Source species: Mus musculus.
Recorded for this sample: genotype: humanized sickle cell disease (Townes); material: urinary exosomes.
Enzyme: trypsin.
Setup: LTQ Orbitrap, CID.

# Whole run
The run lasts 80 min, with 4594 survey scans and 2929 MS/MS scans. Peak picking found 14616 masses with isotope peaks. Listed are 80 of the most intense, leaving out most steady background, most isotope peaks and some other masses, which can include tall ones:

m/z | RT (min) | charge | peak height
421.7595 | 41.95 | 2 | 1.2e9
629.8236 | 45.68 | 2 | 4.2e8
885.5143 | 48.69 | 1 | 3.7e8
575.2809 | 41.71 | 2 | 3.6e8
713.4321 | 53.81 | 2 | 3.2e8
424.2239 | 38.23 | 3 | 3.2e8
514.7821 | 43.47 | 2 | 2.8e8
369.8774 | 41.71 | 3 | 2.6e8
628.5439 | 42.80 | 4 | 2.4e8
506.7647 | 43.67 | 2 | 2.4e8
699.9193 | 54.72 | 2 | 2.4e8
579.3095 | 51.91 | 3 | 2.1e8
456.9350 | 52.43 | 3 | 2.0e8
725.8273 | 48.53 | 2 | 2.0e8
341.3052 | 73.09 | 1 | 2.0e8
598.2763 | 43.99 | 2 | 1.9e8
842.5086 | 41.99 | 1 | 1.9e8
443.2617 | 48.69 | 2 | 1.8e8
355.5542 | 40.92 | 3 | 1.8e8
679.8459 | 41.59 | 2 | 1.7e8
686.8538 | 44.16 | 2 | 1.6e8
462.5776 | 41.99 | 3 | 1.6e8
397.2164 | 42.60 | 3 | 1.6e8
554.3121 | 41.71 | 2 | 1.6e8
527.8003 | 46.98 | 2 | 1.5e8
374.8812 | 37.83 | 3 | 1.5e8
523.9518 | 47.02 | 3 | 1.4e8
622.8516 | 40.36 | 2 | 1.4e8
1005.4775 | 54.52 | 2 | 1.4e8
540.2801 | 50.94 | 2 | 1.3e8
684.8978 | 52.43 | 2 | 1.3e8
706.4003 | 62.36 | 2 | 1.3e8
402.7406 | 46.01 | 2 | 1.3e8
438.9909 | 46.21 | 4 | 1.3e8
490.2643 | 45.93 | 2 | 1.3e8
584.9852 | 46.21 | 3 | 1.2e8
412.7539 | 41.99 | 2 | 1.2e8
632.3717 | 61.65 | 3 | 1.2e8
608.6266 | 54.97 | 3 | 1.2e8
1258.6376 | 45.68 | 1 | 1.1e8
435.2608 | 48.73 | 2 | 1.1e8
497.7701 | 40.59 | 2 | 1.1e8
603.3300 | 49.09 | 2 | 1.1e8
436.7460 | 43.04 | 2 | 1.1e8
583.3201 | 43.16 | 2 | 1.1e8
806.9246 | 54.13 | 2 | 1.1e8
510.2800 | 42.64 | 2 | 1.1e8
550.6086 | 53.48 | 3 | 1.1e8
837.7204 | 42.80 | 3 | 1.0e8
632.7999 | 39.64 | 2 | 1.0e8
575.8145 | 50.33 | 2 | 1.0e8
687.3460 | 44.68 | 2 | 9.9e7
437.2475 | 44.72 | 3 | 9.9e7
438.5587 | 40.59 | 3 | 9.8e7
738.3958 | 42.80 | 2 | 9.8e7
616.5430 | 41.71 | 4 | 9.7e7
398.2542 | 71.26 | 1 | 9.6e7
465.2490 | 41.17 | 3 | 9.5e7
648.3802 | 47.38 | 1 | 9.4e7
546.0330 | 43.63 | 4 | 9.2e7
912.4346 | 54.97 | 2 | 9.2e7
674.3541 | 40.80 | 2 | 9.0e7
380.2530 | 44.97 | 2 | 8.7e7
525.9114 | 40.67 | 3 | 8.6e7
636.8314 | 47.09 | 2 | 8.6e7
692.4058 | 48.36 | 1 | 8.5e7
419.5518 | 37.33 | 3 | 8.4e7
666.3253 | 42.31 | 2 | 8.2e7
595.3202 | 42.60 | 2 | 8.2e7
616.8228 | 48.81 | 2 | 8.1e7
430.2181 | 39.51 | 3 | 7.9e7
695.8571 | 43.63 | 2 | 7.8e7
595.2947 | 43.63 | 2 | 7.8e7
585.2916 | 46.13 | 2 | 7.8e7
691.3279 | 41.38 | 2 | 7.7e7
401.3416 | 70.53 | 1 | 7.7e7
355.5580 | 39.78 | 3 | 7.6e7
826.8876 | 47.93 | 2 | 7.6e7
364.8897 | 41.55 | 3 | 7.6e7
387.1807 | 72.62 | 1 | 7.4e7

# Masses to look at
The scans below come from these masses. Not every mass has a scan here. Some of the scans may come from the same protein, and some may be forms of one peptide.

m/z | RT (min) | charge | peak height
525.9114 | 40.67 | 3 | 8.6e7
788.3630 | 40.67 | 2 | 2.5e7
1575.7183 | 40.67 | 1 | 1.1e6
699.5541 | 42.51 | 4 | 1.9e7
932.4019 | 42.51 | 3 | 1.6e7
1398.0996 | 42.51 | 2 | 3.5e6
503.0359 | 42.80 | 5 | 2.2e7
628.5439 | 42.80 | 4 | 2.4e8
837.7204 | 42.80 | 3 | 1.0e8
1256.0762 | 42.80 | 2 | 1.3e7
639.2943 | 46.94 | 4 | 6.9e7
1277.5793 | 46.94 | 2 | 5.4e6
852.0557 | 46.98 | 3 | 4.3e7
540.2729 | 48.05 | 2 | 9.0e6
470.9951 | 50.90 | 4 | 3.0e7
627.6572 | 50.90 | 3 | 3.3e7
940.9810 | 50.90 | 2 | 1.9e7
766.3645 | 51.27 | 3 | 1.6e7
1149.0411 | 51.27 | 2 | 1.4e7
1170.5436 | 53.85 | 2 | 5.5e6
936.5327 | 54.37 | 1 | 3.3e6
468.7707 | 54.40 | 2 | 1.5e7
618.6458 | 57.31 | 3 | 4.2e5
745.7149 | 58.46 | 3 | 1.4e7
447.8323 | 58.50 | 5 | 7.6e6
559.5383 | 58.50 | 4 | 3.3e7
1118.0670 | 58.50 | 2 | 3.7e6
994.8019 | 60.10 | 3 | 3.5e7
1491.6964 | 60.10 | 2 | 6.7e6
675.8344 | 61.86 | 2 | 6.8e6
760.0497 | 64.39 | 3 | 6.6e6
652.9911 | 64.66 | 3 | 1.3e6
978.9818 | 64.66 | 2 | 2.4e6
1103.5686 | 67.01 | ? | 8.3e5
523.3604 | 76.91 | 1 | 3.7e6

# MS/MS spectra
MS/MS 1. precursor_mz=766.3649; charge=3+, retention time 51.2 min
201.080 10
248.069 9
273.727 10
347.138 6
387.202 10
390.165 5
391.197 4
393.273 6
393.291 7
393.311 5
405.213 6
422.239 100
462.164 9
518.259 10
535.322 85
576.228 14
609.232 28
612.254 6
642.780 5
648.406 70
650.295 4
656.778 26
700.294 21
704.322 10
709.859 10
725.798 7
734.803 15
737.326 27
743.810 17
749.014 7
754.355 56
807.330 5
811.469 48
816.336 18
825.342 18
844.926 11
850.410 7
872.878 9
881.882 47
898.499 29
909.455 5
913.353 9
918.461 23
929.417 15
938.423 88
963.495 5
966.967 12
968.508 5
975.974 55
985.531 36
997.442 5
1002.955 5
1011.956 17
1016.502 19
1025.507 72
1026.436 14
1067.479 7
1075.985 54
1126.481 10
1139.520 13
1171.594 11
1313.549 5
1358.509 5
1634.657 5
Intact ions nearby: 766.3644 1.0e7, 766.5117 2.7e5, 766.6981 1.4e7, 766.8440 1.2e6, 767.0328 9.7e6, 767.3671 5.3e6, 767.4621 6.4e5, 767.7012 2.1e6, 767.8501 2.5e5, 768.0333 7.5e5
Sequence: SC[Carbamidomethyl]VDFKPYEGESSYIIFQK (0.99)
Source protein: Meprin A subunit alpha (Mep1a, P28825)
Fragment annotation:
422.239  y3 +FQK
535.322  y4 +I
648.406  y5 +I
811.469  y6 +Y
898.499  y7 +S
985.531  y8 +S
1171.594  y10 +GE
844.926  y14++
918.461  y15++ +F
975.974  y16++ +D
1025.507  y17++ +V
248.069  b2 +SC[Carbamidomethyl]
347.138  b3 +V
462.164  b4 +D
609.232  b5 +F
737.326  b6 +K
997.442  b8 +PY
1126.481  b9 +E
656.778  b11++ +GE
700.294  b12++ +S
743.810  b13++ +S
825.342  b14++ +Y
881.882  b15++ +I
938.423  b16++ +I
1011.956  b17++ +F
1075.985  b18++ +Q
405.213  y3-NH3
968.508  y8-NH3
909.455  y15-H2O++
966.967  y16-H2O++
1016.502  y17-H2O++
734.803  b13-H2O++
816.336  b14-H2O++
872.878  b15-H2O++
929.417  b16-H2O++
1002.955  b17-H2O++
1067.479  b18-NH3++
390.165  int PYE
391.197  int DFK
518.259  int KPYE
576.228  int PYEGE

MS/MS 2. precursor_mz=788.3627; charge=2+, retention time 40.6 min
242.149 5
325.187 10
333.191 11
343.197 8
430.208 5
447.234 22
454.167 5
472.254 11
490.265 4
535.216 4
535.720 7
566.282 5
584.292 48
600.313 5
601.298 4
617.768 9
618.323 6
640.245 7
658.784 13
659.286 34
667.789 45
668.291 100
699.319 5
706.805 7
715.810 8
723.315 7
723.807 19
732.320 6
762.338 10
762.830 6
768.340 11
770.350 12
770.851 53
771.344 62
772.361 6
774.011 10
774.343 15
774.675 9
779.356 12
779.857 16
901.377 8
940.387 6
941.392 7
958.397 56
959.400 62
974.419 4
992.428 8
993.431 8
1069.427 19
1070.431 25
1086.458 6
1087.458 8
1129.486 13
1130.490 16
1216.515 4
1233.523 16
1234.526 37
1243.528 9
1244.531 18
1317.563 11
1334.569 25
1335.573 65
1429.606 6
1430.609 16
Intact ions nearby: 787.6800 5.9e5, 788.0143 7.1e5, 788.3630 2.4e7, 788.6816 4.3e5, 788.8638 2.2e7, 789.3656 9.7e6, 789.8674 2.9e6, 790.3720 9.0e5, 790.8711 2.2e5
Sequence: IQTFQGDSDHNWK (0.99)
Source protein: Meprin A subunit alpha (Mep1a, P28825)
Fragment annotation:
333.191  y2 +WK
447.234  y3 +N
584.292  y4 +H
699.319  y5 +D
901.377  y7 +DS
958.397  y8 +G
1086.458  y9 +Q
1233.523  y10 +F
1334.569  y11 +T
667.789  y11++
242.149  b2 +IQ
343.197  b3 +T
490.265  b4 +F
618.323  b5 +Q
992.428  b9
1129.486  b10 +H
1243.528  b11 +N
1429.606  b12 +W
430.208  y3-NH3
566.282  y4-H2O
768.340  y6-H2O
940.387  y8-H2O
1069.427  y9-NH3
535.216  y9-NH3++
658.784  y11-H2O++
325.187  b3-H2O
472.254  b4-H2O
600.313  b5-H2O
601.298  b5-NH3
772.361  b7-H2O
974.419  b9-H2O
779.356  prec-H2O++
454.167  int SDHN
779.857  prec-H2O++ M+1
941.392  y8-H2O M+1
959.400  y8 M+1
993.431  b9 M+1
1087.458  y9 M+1
1130.490  b10 M+1

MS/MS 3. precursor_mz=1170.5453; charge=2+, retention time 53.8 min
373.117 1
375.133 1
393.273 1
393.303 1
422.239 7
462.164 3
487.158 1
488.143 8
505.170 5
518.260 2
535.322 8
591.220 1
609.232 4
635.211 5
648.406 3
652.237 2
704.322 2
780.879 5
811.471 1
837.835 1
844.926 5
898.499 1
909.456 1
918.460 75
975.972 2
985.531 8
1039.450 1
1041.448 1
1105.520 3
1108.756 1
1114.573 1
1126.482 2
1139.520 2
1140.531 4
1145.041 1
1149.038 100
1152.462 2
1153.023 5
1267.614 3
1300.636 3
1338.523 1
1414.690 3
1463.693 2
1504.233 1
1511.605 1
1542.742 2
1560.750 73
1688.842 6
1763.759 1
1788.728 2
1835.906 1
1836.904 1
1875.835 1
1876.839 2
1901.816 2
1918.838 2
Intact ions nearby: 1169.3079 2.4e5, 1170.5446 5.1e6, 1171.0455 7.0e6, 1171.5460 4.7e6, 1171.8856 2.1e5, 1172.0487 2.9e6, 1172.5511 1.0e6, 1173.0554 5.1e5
Compared with scan 1, the neutral mass is about 43.00 Da heavier. The peaks in common include that scan's y4, y5, y6, y7, y8, y14++, y15++ and y16++. Shifted by that mass: scan 1's b4 to 505.170, b5 to 652.237.
Sequence: [Carbamyl]-SC[Carbamidomethyl]VDFKPYEGESSYIIFQK (0.80); alternatively something else (0.20)
Source protein: Meprin A subunit alpha (Mep1a, P28825), if the peptide is right
Fragment annotation:
422.239  y3 +FQK
535.322  y4 +I
648.406  y5 +I
811.471  y6 +Y
898.499  y7 +S
985.531  y8 +S
1114.573  y9 +E
1300.636  y11 +EG
1463.693  y12 +Y
1560.750  y13 +P
780.879  y13++
1688.842  y14 +K
844.926  y14++
1835.906  y15 +F
918.460  y15++
975.972  y16++ +D
1105.520  y18++ +C[Carbamidomethyl]V
505.170  b4
652.237  b5 +F
1918.838  b16
1542.742  y13-H2O
909.456  y15-H2O++
487.158  b4-H2O
1152.462  b9-NH3
1338.523  b11-NH3
1511.605  b13-H2O
837.835  b14-H2O++
1788.728  b15-NH3
1901.816  b16-NH3
375.133  int C[Carbamidomethyl]VD
518.260  int KPYE
1836.904  y15 M+1

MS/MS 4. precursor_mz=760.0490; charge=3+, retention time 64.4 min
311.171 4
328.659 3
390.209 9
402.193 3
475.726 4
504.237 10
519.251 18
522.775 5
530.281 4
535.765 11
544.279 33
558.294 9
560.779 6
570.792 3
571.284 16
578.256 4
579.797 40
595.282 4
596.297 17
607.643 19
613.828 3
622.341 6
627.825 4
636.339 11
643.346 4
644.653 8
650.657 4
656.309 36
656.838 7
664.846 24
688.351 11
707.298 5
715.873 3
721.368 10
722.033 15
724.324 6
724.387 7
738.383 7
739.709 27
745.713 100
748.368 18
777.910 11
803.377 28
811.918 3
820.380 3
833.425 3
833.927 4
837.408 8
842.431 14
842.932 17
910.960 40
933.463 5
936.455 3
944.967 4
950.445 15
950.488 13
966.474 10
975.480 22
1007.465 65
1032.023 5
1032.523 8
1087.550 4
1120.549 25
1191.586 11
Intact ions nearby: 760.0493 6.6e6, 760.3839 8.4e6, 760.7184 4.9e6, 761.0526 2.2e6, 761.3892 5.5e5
Sequence: [Carbamyl]-ATIEHEILHALGFFHEQSR (0.50); alternatively something else (0.50)
Source protein: Meprin A subunit alpha (Mep1a, P28825), if the peptide is right
Fragment annotation:
390.209  y3 +QSR
519.251  y4 +E
656.309  y5 +H
328.659  y5++
803.377  y6 +F
402.193  y6++
950.445  y7 +F
475.726  y7++
1007.465  y8 +G
504.237  y8++
1120.549  y9 +L
560.779  y9++
1191.586  y10 +A
596.297  y10++
721.368  y12++ +LH
777.910  y13++ +I
842.431  y14++ +E
910.960  y15++ +H
975.480  y16++ +E
650.657  y16+++
1032.023  y17++ +I
688.351  y17+++
722.033  y18+++ +T
595.282  b5
724.324  b6 +E
837.408  b7 +I
950.488  b8 +L
1087.550  b9 +H
544.279  b9++
579.797  b10++ +A
636.339  b11++ +L
664.846  b12++ +G
738.383  b13++ +F
811.918  b14++ +F
944.967  b16++ +HE
833.425  y14-H2O++
966.474  y16-H2O++
311.171  b3-H2O
570.792  b10-H2O++
833.927  y14-H2O++ M+1
842.932  y14++ M+1
1032.523  y17++ M+1

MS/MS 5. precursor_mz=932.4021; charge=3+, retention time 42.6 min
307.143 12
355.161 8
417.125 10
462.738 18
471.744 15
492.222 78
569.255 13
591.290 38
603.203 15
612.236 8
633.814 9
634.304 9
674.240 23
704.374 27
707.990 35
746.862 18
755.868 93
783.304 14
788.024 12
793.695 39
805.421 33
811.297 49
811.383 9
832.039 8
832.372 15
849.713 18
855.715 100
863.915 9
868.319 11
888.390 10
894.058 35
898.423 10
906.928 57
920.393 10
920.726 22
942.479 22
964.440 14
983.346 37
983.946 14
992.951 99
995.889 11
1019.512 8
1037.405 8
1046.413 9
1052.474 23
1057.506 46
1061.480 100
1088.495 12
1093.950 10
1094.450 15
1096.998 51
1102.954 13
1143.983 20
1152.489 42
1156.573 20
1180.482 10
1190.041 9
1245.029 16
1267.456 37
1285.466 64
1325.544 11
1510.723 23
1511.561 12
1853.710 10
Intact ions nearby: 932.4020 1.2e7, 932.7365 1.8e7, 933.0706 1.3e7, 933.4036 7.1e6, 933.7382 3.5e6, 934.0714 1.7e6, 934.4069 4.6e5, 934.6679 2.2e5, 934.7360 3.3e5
Sequence: DDADWAHGDSSQPEQVDHTLVGQC[Carbamidomethyl]K (0.99)
Source protein: Meprin A subunit alpha (Mep1a, P28825)
Fragment annotation:
307.143  y2 +C[Carbamidomethyl]K
492.222  y4 +GQ
591.290  y5 +V
704.374  y6 +L
805.421  y7 +T
942.479  y8 +H
471.744  y8++
1057.506  y9 +D
1156.573  y10 +V
1510.723  y13 +PEQ
755.868  y13++
906.928  y16++ +SSQ
964.440  y17++ +D
992.951  y18++ +G
1061.480  y19++ +H
1096.998  y20++ +A
1190.041  y21++ +W
832.039  y22+++ +D
855.715  y23+++ +A
894.058  y24+++ +D
417.125  b4
603.203  b5 +W
674.240  b6 +A
811.297  b7 +H
868.319  b8 +G
983.346  b9 +D
1285.466  b12 +SSQ
1511.561  b14 +PE
1853.710  b17 +QVD
995.889  b18++ +H
1046.413  b19++ +T
1102.954  b20++ +L
1152.489  b21++ +V
1245.029  b23++ +GQ
462.738  y8-H2O++
633.814  y11-H2O++
634.304  y11-NH3++
746.862  y13-H2O++
811.383  y14-NH3++
983.946  y18-H2O++
1052.474  y19-H2O++
1088.495  y20-NH3++
1267.456  b12-H2O
1037.405  b19-H2O++
1093.950  b20-H2O++
1094.450  b20-NH3++
1143.983  b21-NH3++
783.304  a7
355.161  int QPE
569.255  int PEQVD
832.372  y22+++ M+1

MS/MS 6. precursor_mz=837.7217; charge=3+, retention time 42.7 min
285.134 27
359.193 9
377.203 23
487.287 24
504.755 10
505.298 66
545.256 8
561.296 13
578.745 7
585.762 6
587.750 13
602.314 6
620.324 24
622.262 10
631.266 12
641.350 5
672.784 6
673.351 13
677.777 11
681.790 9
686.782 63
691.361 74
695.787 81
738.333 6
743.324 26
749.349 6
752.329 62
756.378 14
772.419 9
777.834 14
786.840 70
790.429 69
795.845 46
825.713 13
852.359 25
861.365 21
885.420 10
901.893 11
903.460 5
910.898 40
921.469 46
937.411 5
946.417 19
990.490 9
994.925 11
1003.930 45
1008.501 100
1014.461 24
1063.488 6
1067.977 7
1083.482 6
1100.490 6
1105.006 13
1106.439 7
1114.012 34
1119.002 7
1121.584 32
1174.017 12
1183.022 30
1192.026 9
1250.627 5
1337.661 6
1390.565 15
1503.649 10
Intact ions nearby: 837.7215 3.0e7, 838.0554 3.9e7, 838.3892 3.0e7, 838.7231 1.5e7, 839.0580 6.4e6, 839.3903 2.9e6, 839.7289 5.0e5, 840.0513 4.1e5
Sequence: FHTVRDEEC[Carbamidomethyl]SELSMVADKTEK (0.99)
Source protein: Major urinary protein 11 (Mup11, P04938) (or a close relative)
Fragment annotation:
377.203  y3 +TEK
505.298  y4 +K
620.324  y5 +D
691.361  y6 +A
790.429  y7 +V
921.469  y8 +M
1008.501  y9 +S
504.755  y9++
1121.584  y10 +L
561.296  y10++
1250.627  y11 +E
1337.661  y12 +S
749.349  y13++ +C[Carbamidomethyl]
1063.488  y18++
1114.012  y19++ +T
285.134  b2 +FH
641.350  b5 +TVR
756.378  b6 +D
885.420  b7 +E
1014.461  b8 +E
587.750  b9++ +C[Carbamidomethyl]
631.266  b10++ +S
1390.565  b11 +E
695.787  b11++
1503.649  b12 +L
752.329  b12++
795.845  b13++ +S
861.365  b14++ +M
910.898  b15++ +V
946.417  b16++ +A
1003.930  b17++ +D
1067.977  b18++ +K
1183.022  b20++ +TE
359.193  y3-H2O
487.287  y4-H2O
602.314  y5-H2O
673.351  y6-H2O
772.419  y7-H2O
903.460  y8-H2O
990.490  y9-H2O
1105.006  y19-H2O++
578.745  b9-H2O++
622.262  b10-H2O++
686.782  b11-H2O++
743.324  b12-H2O++
786.840  b13-H2O++
852.359  b14-H2O++
901.893  b15-H2O++
937.411  b16-H2O++
994.925  b17-H2O++
1174.017  b20-H2O++

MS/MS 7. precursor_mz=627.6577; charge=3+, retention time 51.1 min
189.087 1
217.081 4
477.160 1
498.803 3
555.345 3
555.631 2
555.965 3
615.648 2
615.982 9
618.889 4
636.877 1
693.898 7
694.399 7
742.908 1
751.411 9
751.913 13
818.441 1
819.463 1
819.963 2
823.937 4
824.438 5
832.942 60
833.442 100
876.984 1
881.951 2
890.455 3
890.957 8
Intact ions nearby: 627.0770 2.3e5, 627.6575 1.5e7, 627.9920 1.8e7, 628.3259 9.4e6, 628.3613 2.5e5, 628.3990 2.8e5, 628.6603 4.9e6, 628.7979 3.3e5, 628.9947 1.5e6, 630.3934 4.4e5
Sequence: TDYDNYIMIHLINKK (0.99)
Source protein: Major urinary protein 20 (Mup20, Q5FW60) (or a close relative)
Fragment annotation:
498.803  y8++
555.345  y9++ +I
636.877  y10++ +Y
693.898  y11++ +N
751.411  y12++ +D
832.942  y13++ +Y
555.631  y13+++
890.455  y14++ +D
217.081  b2 +TD
823.937  y13-H2O++
881.951  y14-NH3++
477.160  b4-H2O
189.087  a2
555.965  y13+++ M+1
694.399  y11++ M+1
751.913  y12++ M+1
824.438  y13-H2O++ M+1
833.442  y13++ M+1

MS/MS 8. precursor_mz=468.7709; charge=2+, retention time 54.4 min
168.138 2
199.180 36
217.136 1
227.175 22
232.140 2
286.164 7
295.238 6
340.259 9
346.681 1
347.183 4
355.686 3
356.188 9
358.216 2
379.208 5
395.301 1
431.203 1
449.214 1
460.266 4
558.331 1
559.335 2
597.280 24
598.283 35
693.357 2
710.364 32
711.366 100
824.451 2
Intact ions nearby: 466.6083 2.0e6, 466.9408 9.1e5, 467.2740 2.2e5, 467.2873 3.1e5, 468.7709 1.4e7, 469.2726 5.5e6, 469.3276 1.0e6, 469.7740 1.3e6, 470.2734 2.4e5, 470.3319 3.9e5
Sequence: LLIMSFGR (0.95)
Source protein: Lacrein (Gm1553, Q66VB7)
Fragment annotation:
232.140  y2 +GR
379.208  y3 +F
597.280  y5 +MS
710.364  y6 +I
355.686  y6++
227.175  b2 +LL
340.259  b3 +I
558.331  b5 +MS
449.214  y4-NH3
346.681  y6-H2O++
199.180  a2
358.216  int LIM

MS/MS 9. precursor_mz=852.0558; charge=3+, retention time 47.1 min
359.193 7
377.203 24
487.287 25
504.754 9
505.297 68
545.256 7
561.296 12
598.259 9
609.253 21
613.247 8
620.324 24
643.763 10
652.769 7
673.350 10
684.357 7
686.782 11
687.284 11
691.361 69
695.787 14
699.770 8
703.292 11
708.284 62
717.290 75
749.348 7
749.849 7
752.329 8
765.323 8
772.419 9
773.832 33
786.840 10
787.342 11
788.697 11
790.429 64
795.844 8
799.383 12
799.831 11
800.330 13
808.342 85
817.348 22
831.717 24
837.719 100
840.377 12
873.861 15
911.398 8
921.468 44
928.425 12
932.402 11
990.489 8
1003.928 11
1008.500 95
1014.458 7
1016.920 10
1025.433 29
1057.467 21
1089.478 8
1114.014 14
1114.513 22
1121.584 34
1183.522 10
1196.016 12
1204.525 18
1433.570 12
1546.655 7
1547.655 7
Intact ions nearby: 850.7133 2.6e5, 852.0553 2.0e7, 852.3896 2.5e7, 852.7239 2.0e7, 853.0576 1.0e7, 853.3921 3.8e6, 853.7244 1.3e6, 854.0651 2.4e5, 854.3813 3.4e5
Relative to scan 6, the neutral mass is about 43.00 Da heavier. Shared peaks include scan 6's y7, y8, y9, y9++, y10, y10++, y13++ and y19++. Moved by the same mass, divided by the ion's charge: scan 6's b5 to 684.357, b6 to 799.383, b7 to 928.425, b8 to 1057.467, b9++ to 609.253.
Sequence: [Carbamyl]-FHTVRDEEC[Carbamidomethyl]SELSMVADKTEK (0.85); alternatively something else (0.15)
Source protein: Major urinary protein 11 (Mup11, P04938) (or a close relative)
Fragment annotation:
377.203  y3 +TEK
505.297  y4 +K
620.324  y5 +D
691.361  y6 +A
790.429  y7 +V
921.468  y8 +M
1008.500  y9 +S
504.754  y9++
1121.584  y10 +L
561.296  y10++
749.348  y13++ +C[Carbamidomethyl]SE
1114.014  y19++
788.697  y20+++ +H
684.357  b5
799.383  b6 +D
928.425  b7 +E
1057.467  b8 +E
609.253  b9++ +C[Carbamidomethyl]
652.769  b10++ +S
1433.570  b11 +E
717.290  b11++
1546.655  b12 +L
773.832  b12++
817.348  b13++ +S
932.402  b15++ +MV
1025.433  b17++ +AD
1089.478  b18++ +K
1204.525  b20++ +TE
359.193  y3-H2O
487.287  y4-H2O
673.350  y6-H2O
772.419  y7-H2O
990.489  y9-H2O
911.398  b7-NH3
643.763  b10-H2O++
708.284  b11-H2O++
765.323  b12-NH3++
808.342  b13-H2O++
873.861  b14-H2O++
1016.920  b17-NH3++
1196.016  b20-NH3++
749.849  y13++ M+1
1114.513  y19++ M+1
1547.655  b12 M+1

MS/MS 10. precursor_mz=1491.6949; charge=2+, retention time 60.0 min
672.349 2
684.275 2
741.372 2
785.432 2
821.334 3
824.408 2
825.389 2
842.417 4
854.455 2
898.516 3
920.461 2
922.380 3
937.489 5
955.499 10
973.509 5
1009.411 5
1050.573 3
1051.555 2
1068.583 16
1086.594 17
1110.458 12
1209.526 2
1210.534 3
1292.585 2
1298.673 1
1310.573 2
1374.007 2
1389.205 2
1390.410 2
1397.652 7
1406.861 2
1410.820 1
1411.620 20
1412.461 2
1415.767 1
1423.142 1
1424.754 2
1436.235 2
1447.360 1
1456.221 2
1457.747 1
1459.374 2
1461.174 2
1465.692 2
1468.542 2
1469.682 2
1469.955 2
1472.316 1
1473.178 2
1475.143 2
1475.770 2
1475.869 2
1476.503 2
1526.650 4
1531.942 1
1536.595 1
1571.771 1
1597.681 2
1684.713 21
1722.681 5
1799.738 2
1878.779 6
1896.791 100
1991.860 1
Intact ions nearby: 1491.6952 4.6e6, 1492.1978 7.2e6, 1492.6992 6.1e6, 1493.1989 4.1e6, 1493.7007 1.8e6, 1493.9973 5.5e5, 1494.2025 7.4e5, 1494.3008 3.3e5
Sequence: TSPIFQWLIPDSADTTVTSTHC[Carbamidomethyl]AYDR (0.99)
Source protein: Deoxyribonuclease-1 (Dnase1, P49183)
Fragment annotation:
684.275  y5
821.334  y6 +H
922.380  y7 +T
1009.411  y8 +S
1110.458  y9 +T
1209.526  y10 +V
1310.573  y11 +T
1411.620  y12 +T
1526.650  y13 +D
1597.681  y14 +A
1684.713  y15 +S
1799.738  y16 +D
1896.791  y17 +P
1292.585  y22++
1397.652  y24++ +PI
973.509  b8
1086.594  b9 +I
1298.673  b11 +PD
1571.771  b14 +SAD
1878.779  y17-H2O
1991.860  y18-H2O
1210.534  y21-NH3++
842.417  b7-H2O
955.499  b8-H2O
1068.583  b9-H2O
672.349  int PIFQW
785.432  int PIFQWL

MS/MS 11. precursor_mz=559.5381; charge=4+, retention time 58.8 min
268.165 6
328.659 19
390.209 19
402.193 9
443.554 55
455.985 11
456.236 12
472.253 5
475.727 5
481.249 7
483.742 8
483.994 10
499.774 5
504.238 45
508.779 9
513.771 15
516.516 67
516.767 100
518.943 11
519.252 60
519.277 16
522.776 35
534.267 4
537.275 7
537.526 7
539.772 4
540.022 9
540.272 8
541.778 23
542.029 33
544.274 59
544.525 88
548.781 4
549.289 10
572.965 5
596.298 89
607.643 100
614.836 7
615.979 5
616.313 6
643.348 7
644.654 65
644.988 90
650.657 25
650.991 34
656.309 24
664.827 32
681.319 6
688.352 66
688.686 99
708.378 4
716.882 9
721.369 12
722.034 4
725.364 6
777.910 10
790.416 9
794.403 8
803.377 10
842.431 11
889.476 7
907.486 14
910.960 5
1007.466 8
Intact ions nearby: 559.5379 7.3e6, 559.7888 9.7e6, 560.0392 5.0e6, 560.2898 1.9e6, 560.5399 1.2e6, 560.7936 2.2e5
Sequence: ATIEHEILHALGFFHEQSR (0.99)
Source protein: Meprin A subunit alpha (Mep1a, P28825)
Fragment annotation:
390.209  y3 +QSR
519.252  y4 +E
656.309  y5 +H
328.659  y5++
803.377  y6 +F
402.193  y6++
475.727  y7++ +F
1007.466  y8 +G
504.238  y8++
596.298  y10++ +AL
664.827  y11++ +H
443.554  y11+++
721.369  y12++ +L
481.249  y12+++
777.910  y13++ +I
518.943  y13+++
842.431  y14++ +E
910.960  y15++ +H
607.643  y15+++
650.657  y16+++ +E
688.352  y17+++ +I
516.516  y17++++
722.034  y18+++ +T
541.778  y18++++
681.319  b6
794.403  b7 +I
907.486  b8 +L
522.776  b9++ +H
614.836  b11++ +AL
643.348  b12++ +G
716.882  b13++ +F
790.416  b14++ +F
572.965  b15+++ +H
615.979  b16+++ +E
268.165  b3-H2O
534.267  b5-H2O
889.476  b8-H2O
513.771  b9-H2O++
549.289  b10-H2O++
516.767  y17++++ M+1
519.277  y13+++ M+1
542.029  y18++++ M+1
616.313  b16+++ M+1
650.991  y16+++ M+1
688.686  y17+++ M+1

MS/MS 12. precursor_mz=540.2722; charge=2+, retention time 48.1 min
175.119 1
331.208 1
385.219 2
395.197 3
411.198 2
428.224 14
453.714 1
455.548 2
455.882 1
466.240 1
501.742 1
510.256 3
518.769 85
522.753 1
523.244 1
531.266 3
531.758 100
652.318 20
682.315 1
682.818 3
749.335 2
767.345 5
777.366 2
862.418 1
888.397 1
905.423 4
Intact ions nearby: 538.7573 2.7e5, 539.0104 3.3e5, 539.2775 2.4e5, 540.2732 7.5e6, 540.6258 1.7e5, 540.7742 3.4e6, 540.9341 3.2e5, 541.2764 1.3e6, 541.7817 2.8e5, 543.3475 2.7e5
Sequence: [Carbamyl]-IRDWYQR (0.80); alternatively something else (0.20)
Source protein: Keratin, type I cytoskeletal 14 (Krt14, Q61781) (or a close relative), a common contaminant, if the peptide is right
Fragment annotation:
175.119  y1 +R
466.240  y3 +YQ
652.318  y4 +W
767.345  y5 +D
428.224  b3 +[Carbamyl]-IRD
777.366  b5 +WY
905.423  b6 +Q
749.335  y5-H2O
453.714  y6-NH3++
411.198  b3-NH3
888.397  b6-NH3
531.266  prec-H2O++
531.758  prec-NH3++

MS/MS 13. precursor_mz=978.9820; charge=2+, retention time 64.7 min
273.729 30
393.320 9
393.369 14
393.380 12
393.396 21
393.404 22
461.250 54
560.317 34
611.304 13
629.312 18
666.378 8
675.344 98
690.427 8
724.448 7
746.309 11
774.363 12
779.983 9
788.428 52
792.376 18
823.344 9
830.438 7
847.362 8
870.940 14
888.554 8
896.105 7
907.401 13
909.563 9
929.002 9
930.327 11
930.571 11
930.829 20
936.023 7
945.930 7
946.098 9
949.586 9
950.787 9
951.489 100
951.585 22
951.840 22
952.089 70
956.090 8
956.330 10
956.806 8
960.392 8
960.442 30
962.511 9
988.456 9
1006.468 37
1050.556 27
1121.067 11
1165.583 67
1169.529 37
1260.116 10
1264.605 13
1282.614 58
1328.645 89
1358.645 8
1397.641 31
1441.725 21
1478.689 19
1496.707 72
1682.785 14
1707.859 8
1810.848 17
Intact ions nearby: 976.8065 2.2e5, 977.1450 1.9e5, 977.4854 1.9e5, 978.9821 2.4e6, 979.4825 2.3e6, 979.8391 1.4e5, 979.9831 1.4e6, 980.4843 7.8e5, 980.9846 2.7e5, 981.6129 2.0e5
Sequence: SEIDALYDVYLDVWQK (0.99)
Source protein: Deoxyribonuclease-1 (Dnase1, P49183)
Fragment annotation:
461.250  y3 +WQK
560.317  y4 +V
675.344  y5 +D
788.428  y6 +L
951.489  y7 +Y
1050.556  y8 +V
1165.583  y9 +D
1328.645  y10 +Y
1441.725  y11 +L
870.940  y14++ +IDA
629.312  b6
792.376  b7 +Y
907.401  b8 +D
1006.468  b9 +V
1169.529  b10 +Y
1282.614  b11 +L
1397.641  b12 +D
1496.707  b13 +V
1682.785  b14 +W
1810.848  b15 +Q
611.304  b6-H2O
774.363  b7-H2O
988.456  b9-H2O
1264.605  b11-H2O
1478.689  b13-H2O

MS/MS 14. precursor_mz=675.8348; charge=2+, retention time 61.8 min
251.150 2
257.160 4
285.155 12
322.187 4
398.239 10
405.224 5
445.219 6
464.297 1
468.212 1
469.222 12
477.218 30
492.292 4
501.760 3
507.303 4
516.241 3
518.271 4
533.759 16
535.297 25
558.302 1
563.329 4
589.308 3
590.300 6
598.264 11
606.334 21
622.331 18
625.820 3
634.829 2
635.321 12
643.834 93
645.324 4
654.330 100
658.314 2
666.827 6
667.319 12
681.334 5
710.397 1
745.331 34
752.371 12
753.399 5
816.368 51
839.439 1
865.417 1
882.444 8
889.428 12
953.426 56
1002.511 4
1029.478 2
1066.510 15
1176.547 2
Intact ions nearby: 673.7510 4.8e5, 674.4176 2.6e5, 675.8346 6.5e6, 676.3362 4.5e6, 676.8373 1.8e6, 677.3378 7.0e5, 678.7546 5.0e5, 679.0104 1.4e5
Sequence: [Carbamyl]-GAILHAFEM[Oxidation]FR (0.80); alternatively something else (0.20)
Source protein: Meprin A subunit alpha (Mep1a, P28825), if the peptide is right
Fragment annotation:
322.187  y2 +FR
469.222  y3 +M[Oxidation]
598.264  y4 +E
745.331  y5 +F
816.368  y6 +A
953.426  y7 +H
477.218  y7++
1066.510  y8 +L
533.759  y8++
590.300  y9++ +I
625.820  y10++ +A
285.155  b3 +[Carbamyl]-GAI
398.239  b4 +L
535.297  b5 +H
606.334  b6 +A
753.399  b7 +F
882.444  b8 +E
1029.478  b9 +M[Oxidation]
1176.547  b10 +F
405.224  y3-CH4SO
681.334  y5-CH4SO
752.371  y6-CH4SO
889.428  y7-CH4SO
445.219  y7-CH4SO++
468.212  y7-H2O++
1002.511  y8-CH4SO
501.760  y8-CH4SO++
558.302  y9-CH4SO++
257.160  a3
507.303  a5
643.834  prec-CH4SO++
666.827  prec-H2O++
667.319  prec-NH3++
251.150  int LH

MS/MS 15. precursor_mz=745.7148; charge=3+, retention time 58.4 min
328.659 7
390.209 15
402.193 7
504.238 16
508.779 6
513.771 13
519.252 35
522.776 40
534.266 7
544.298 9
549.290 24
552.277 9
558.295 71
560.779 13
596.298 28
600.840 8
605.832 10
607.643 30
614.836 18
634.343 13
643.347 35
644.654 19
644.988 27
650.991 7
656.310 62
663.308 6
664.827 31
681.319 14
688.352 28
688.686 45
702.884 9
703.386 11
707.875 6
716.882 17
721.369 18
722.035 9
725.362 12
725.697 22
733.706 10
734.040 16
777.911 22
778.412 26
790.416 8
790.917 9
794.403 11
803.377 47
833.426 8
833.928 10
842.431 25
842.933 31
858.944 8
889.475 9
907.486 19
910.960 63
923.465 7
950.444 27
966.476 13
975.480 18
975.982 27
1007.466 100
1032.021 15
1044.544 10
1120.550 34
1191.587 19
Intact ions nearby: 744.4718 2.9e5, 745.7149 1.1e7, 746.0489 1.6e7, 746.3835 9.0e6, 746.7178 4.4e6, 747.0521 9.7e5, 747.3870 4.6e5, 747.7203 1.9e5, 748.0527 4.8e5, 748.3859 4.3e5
The same neutral mass as scan 11, at another charge and at about the same time. Recurring here: that scan's y10++, y11++, y12++, y13++, y14++, y15++, y17+++ and y18+++.
Sequence: ATIEHEILHALGFFHEQSR (0.99)
Source protein: Meprin A subunit alpha (Mep1a, P28825)
Fragment annotation:
390.209  y3 +QSR
519.252  y4 +E
656.310  y5 +H
328.659  y5++
803.377  y6 +F
402.193  y6++
950.444  y7 +F
1007.466  y8 +G
504.238  y8++
1120.550  y9 +L
560.779  y9++
1191.587  y10 +A
596.298  y10++
664.827  y11++ +H
721.369  y12++ +L
777.911  y13++ +I
842.431  y14++ +E
910.960  y15++ +H
975.480  y16++ +E
1032.021  y17++ +I
688.352  y17+++
722.035  y18+++ +T
552.277  b5
681.319  b6 +E
794.403  b7 +I
907.486  b8 +L
1044.544  b9 +H
522.776  b9++
558.295  b10++ +A
614.836  b11++ +L
643.347  b12++ +G
716.882  b13++ +F
790.416  b14++ +F
858.944  b15++ +H
923.465  b16++ +E
833.426  y14-H2O++
966.476  y16-H2O++
534.266  b5-H2O
663.308  b6-H2O
889.475  b8-H2O
513.771  b9-H2O++
549.290  b10-H2O++
605.832  b11-H2O++
634.343  b12-H2O++
707.875  b13-H2O++
688.686  y17+++ M+1
778.412  y13++ M+1
790.917  b14++ M+1
833.928  y14-H2O++ M+1
842.933  y14++ M+1
975.982  y16++ M+1

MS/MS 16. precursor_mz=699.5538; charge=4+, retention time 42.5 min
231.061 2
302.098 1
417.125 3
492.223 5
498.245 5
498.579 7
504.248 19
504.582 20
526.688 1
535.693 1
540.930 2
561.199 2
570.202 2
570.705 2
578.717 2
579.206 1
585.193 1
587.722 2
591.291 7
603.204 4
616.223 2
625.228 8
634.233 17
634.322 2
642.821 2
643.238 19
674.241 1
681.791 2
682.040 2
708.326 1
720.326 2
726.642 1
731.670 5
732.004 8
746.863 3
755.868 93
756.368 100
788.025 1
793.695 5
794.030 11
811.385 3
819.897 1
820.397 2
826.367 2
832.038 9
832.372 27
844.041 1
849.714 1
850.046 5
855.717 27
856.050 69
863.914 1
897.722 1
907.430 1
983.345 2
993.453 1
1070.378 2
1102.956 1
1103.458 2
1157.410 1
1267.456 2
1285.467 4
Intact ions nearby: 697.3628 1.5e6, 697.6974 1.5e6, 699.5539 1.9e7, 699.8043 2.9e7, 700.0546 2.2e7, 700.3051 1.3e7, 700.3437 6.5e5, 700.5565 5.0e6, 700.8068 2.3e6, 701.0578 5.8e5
Same neutral mass as scan 5, at another charge and at about the same time. The peaks in common include scan 5's b9, b12, b20++, y4, y5, y13++, y22+++ and y23+++.
Sequence: DDADWAHGDSSQPEQVDHTLVGQC[Carbamidomethyl]K (0.99)
Source protein: Meprin A subunit alpha (Mep1a, P28825)
Fragment annotation:
492.223  y4
591.291  y5 +V
642.821  y11++
755.868  y13++ +PE
504.248  y13+++
819.897  y14++ +Q
731.670  y20+++
793.695  y21+++ +W
832.038  y22+++ +D
855.717  y23+++ +A
231.061  b2 +DD
302.098  b3 +A
417.125  b4 +D
603.204  b5 +W
674.241  b6 +A
983.345  b9 +HGD
1070.378  b10 +S
535.693  b10++
1157.410  b11 +S
579.206  b11++
1285.467  b12 +Q
643.238  b12++
1102.956  b20++
746.863  y13-H2O++
811.385  y14-NH3++
585.193  b5-H2O
526.688  b10-H2O++
570.202  b11-H2O++
1267.456  b12-H2O
634.233  b12-H2O++
504.582  y13+++ M+1
570.705  b11-H2O++ M+1
732.004  y20+++ M+1
756.368  y13++ M+1
794.030  y21+++ M+1
820.397  y14++ M+1
856.050  y23+++ M+1
1103.458  b20++ M+1

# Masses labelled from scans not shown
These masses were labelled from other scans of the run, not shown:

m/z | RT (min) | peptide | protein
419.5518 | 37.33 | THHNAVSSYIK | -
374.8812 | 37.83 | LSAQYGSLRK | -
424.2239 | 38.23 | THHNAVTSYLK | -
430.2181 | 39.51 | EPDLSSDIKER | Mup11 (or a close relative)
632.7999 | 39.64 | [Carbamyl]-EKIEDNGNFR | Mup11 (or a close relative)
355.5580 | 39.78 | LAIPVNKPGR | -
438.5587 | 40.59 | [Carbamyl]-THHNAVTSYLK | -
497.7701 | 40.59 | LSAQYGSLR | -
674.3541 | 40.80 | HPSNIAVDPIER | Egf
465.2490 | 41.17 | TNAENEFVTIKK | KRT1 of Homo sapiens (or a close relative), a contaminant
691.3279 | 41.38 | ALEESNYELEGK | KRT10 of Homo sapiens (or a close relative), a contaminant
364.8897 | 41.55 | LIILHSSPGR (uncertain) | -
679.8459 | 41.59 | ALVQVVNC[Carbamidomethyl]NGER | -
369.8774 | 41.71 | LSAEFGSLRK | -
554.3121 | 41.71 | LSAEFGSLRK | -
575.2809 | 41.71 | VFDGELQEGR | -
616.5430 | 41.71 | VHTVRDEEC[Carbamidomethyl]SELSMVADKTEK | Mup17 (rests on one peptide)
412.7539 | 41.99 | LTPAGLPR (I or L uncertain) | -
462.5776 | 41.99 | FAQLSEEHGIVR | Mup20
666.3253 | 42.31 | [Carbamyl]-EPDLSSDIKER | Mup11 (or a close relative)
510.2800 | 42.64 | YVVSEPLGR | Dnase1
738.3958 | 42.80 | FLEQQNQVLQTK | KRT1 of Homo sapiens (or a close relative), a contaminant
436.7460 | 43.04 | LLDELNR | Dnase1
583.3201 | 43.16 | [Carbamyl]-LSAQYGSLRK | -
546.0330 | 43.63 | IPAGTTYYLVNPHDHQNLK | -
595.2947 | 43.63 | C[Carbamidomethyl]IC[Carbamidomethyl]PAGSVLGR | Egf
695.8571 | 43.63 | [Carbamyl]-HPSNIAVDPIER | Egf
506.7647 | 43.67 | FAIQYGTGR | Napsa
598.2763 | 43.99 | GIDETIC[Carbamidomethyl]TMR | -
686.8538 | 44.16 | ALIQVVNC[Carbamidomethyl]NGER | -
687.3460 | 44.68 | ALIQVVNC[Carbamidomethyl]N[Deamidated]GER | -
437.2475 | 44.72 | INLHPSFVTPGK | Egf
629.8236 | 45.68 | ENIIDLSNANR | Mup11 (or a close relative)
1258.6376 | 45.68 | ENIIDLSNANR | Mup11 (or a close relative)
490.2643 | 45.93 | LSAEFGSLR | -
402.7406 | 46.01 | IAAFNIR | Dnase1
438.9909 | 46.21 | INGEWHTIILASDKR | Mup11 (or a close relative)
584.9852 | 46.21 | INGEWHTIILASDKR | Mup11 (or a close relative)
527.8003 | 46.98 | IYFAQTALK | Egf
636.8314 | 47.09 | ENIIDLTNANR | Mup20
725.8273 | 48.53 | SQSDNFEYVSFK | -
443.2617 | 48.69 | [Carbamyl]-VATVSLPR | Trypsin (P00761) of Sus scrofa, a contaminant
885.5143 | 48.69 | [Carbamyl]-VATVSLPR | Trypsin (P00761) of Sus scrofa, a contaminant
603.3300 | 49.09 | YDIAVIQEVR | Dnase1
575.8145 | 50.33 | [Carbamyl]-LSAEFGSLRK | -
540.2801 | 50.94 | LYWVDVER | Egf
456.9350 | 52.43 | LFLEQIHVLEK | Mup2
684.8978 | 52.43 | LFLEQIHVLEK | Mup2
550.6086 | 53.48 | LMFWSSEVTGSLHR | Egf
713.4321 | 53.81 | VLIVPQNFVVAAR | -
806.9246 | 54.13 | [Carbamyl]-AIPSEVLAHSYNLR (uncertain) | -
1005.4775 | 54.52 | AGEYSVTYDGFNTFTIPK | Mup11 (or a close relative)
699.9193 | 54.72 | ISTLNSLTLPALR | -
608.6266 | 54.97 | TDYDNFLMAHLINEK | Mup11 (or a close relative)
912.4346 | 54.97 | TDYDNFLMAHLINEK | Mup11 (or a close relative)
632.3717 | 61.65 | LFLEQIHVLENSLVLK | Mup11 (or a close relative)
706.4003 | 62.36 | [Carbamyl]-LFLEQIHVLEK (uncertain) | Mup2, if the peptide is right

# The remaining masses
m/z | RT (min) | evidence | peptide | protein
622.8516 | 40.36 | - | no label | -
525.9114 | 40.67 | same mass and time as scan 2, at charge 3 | IQTFQGDSDHNWK | Mep1a
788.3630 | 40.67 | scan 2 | IQTFQGDSDHNWK | Mep1a
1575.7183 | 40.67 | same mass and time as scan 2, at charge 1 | IQTFQGDSDHNWK | Mep1a
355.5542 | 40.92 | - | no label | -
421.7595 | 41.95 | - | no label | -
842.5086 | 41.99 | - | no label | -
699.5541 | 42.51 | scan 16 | DDADWAHGDSSQPEQVDHTLVGQC[Carbamidomethyl]K | Mep1a
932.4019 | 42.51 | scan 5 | DDADWAHGDSSQPEQVDHTLVGQC[Carbamidomethyl]K | Mep1a
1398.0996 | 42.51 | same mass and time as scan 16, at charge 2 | DDADWAHGDSSQPEQVDHTLVGQC[Carbamidomethyl]K | Mep1a
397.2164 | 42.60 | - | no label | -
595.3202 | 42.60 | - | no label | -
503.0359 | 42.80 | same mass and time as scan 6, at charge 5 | FHTVRDEEC[Carbamidomethyl]SELSMVADKTEK | Mup11 (or a close relative)
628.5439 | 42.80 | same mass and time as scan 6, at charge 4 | FHTVRDEEC[Carbamidomethyl]SELSMVADKTEK | Mup11 (or a close relative)
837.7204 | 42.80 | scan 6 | FHTVRDEEC[Carbamidomethyl]SELSMVADKTEK | Mup11 (or a close relative)
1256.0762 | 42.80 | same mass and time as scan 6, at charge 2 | FHTVRDEEC[Carbamidomethyl]SELSMVADKTEK | Mup11 (or a close relative)
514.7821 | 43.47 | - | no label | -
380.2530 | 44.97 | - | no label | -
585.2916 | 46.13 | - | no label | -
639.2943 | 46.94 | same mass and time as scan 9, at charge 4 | [Carbamyl]-FHTVRDEEC[Carbamidomethyl]SELSMVADKTEK | Mup11 (or a close relative)
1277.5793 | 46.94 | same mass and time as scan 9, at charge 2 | [Carbamyl]-FHTVRDEEC[Carbamidomethyl]SELSMVADKTEK | Mup11 (or a close relative)
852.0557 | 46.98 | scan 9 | [Carbamyl]-FHTVRDEEC[Carbamidomethyl]SELSMVADKTEK | Mup11 (or a close relative)
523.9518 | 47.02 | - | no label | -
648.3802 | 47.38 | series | probably an ethoxylated polymer, in a series 44.026 Da apart in neutral mass | -
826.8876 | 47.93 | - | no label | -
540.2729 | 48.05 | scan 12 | [Carbamyl]-IRDWYQR (uncertain) | Krt14 (or a close relative), a contaminant, if the peptide is right
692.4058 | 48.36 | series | probably an ethoxylated polymer, in a series 44.026 Da apart in neutral mass | -
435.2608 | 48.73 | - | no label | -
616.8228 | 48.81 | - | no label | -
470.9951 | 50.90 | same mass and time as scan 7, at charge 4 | TDYDNYIMIHLINKK | Mup20 (or a close relative)
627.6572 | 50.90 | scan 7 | TDYDNYIMIHLINKK | Mup20 (or a close relative)
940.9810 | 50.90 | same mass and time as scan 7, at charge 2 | TDYDNYIMIHLINKK | Mup20 (or a close relative)
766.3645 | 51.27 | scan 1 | SC[Carbamidomethyl]VDFKPYEGESSYIIFQK | Mep1a
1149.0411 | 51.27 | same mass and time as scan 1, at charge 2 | SC[Carbamidomethyl]VDFKPYEGESSYIIFQK | Mep1a
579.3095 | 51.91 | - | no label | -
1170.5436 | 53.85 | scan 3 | [Carbamyl]-SC[Carbamidomethyl]VDFKPYEGESSYIIFQK (uncertain) | Mep1a, if the peptide is right
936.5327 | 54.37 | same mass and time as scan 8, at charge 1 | LLIMSFGR | Lacrein (Q66VB7)
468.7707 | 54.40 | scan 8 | LLIMSFGR | Lacrein (Q66VB7)
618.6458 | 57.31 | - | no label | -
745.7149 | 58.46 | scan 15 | ATIEHEILHALGFFHEQSR | Mep1a
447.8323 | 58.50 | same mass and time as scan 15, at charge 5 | ATIEHEILHALGFFHEQSR | Mep1a
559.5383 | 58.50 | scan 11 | ATIEHEILHALGFFHEQSR | Mep1a
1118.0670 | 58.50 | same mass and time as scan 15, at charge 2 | ATIEHEILHALGFFHEQSR | Mep1a
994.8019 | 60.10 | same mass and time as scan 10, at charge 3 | TSPIFQWLIPDSADTTVTSTHC[Carbamidomethyl]AYDR | Dnase1
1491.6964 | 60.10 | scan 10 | TSPIFQWLIPDSADTTVTSTHC[Carbamidomethyl]AYDR | Dnase1
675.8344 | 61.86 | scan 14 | [Carbamyl]-GAILHAFEM[Oxidation]FR (uncertain) | Mep1a, if the peptide is right
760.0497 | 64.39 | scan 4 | [Carbamyl]-ATIEHEILHALGFFHEQSR (uncertain) | Mep1a, if the peptide is right
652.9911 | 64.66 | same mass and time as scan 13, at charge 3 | SEIDALYDVYLDVWQK | Dnase1
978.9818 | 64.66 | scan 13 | SEIDALYDVYLDVWQK | Dnase1
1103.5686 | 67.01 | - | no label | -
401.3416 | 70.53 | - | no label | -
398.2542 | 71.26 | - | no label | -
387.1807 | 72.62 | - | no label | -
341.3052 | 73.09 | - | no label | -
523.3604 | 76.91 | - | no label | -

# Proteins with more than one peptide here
- Scans 1, 2, 5, 11, 15 and 16: 4 peptides of Meprin A subunit alpha (Mep1a, P28825). These scans cover residues 105-123, 150-168, 284-308 and 376-388 of its 747 residues. Scans 3, 4 and 14 may belong here too.
- Scans 10 and 13: 2 peptides of Deoxyribonuclease-1 (Dnase1, P49183). These scans cover residues 164-179 and 210-235 of its 284 residues.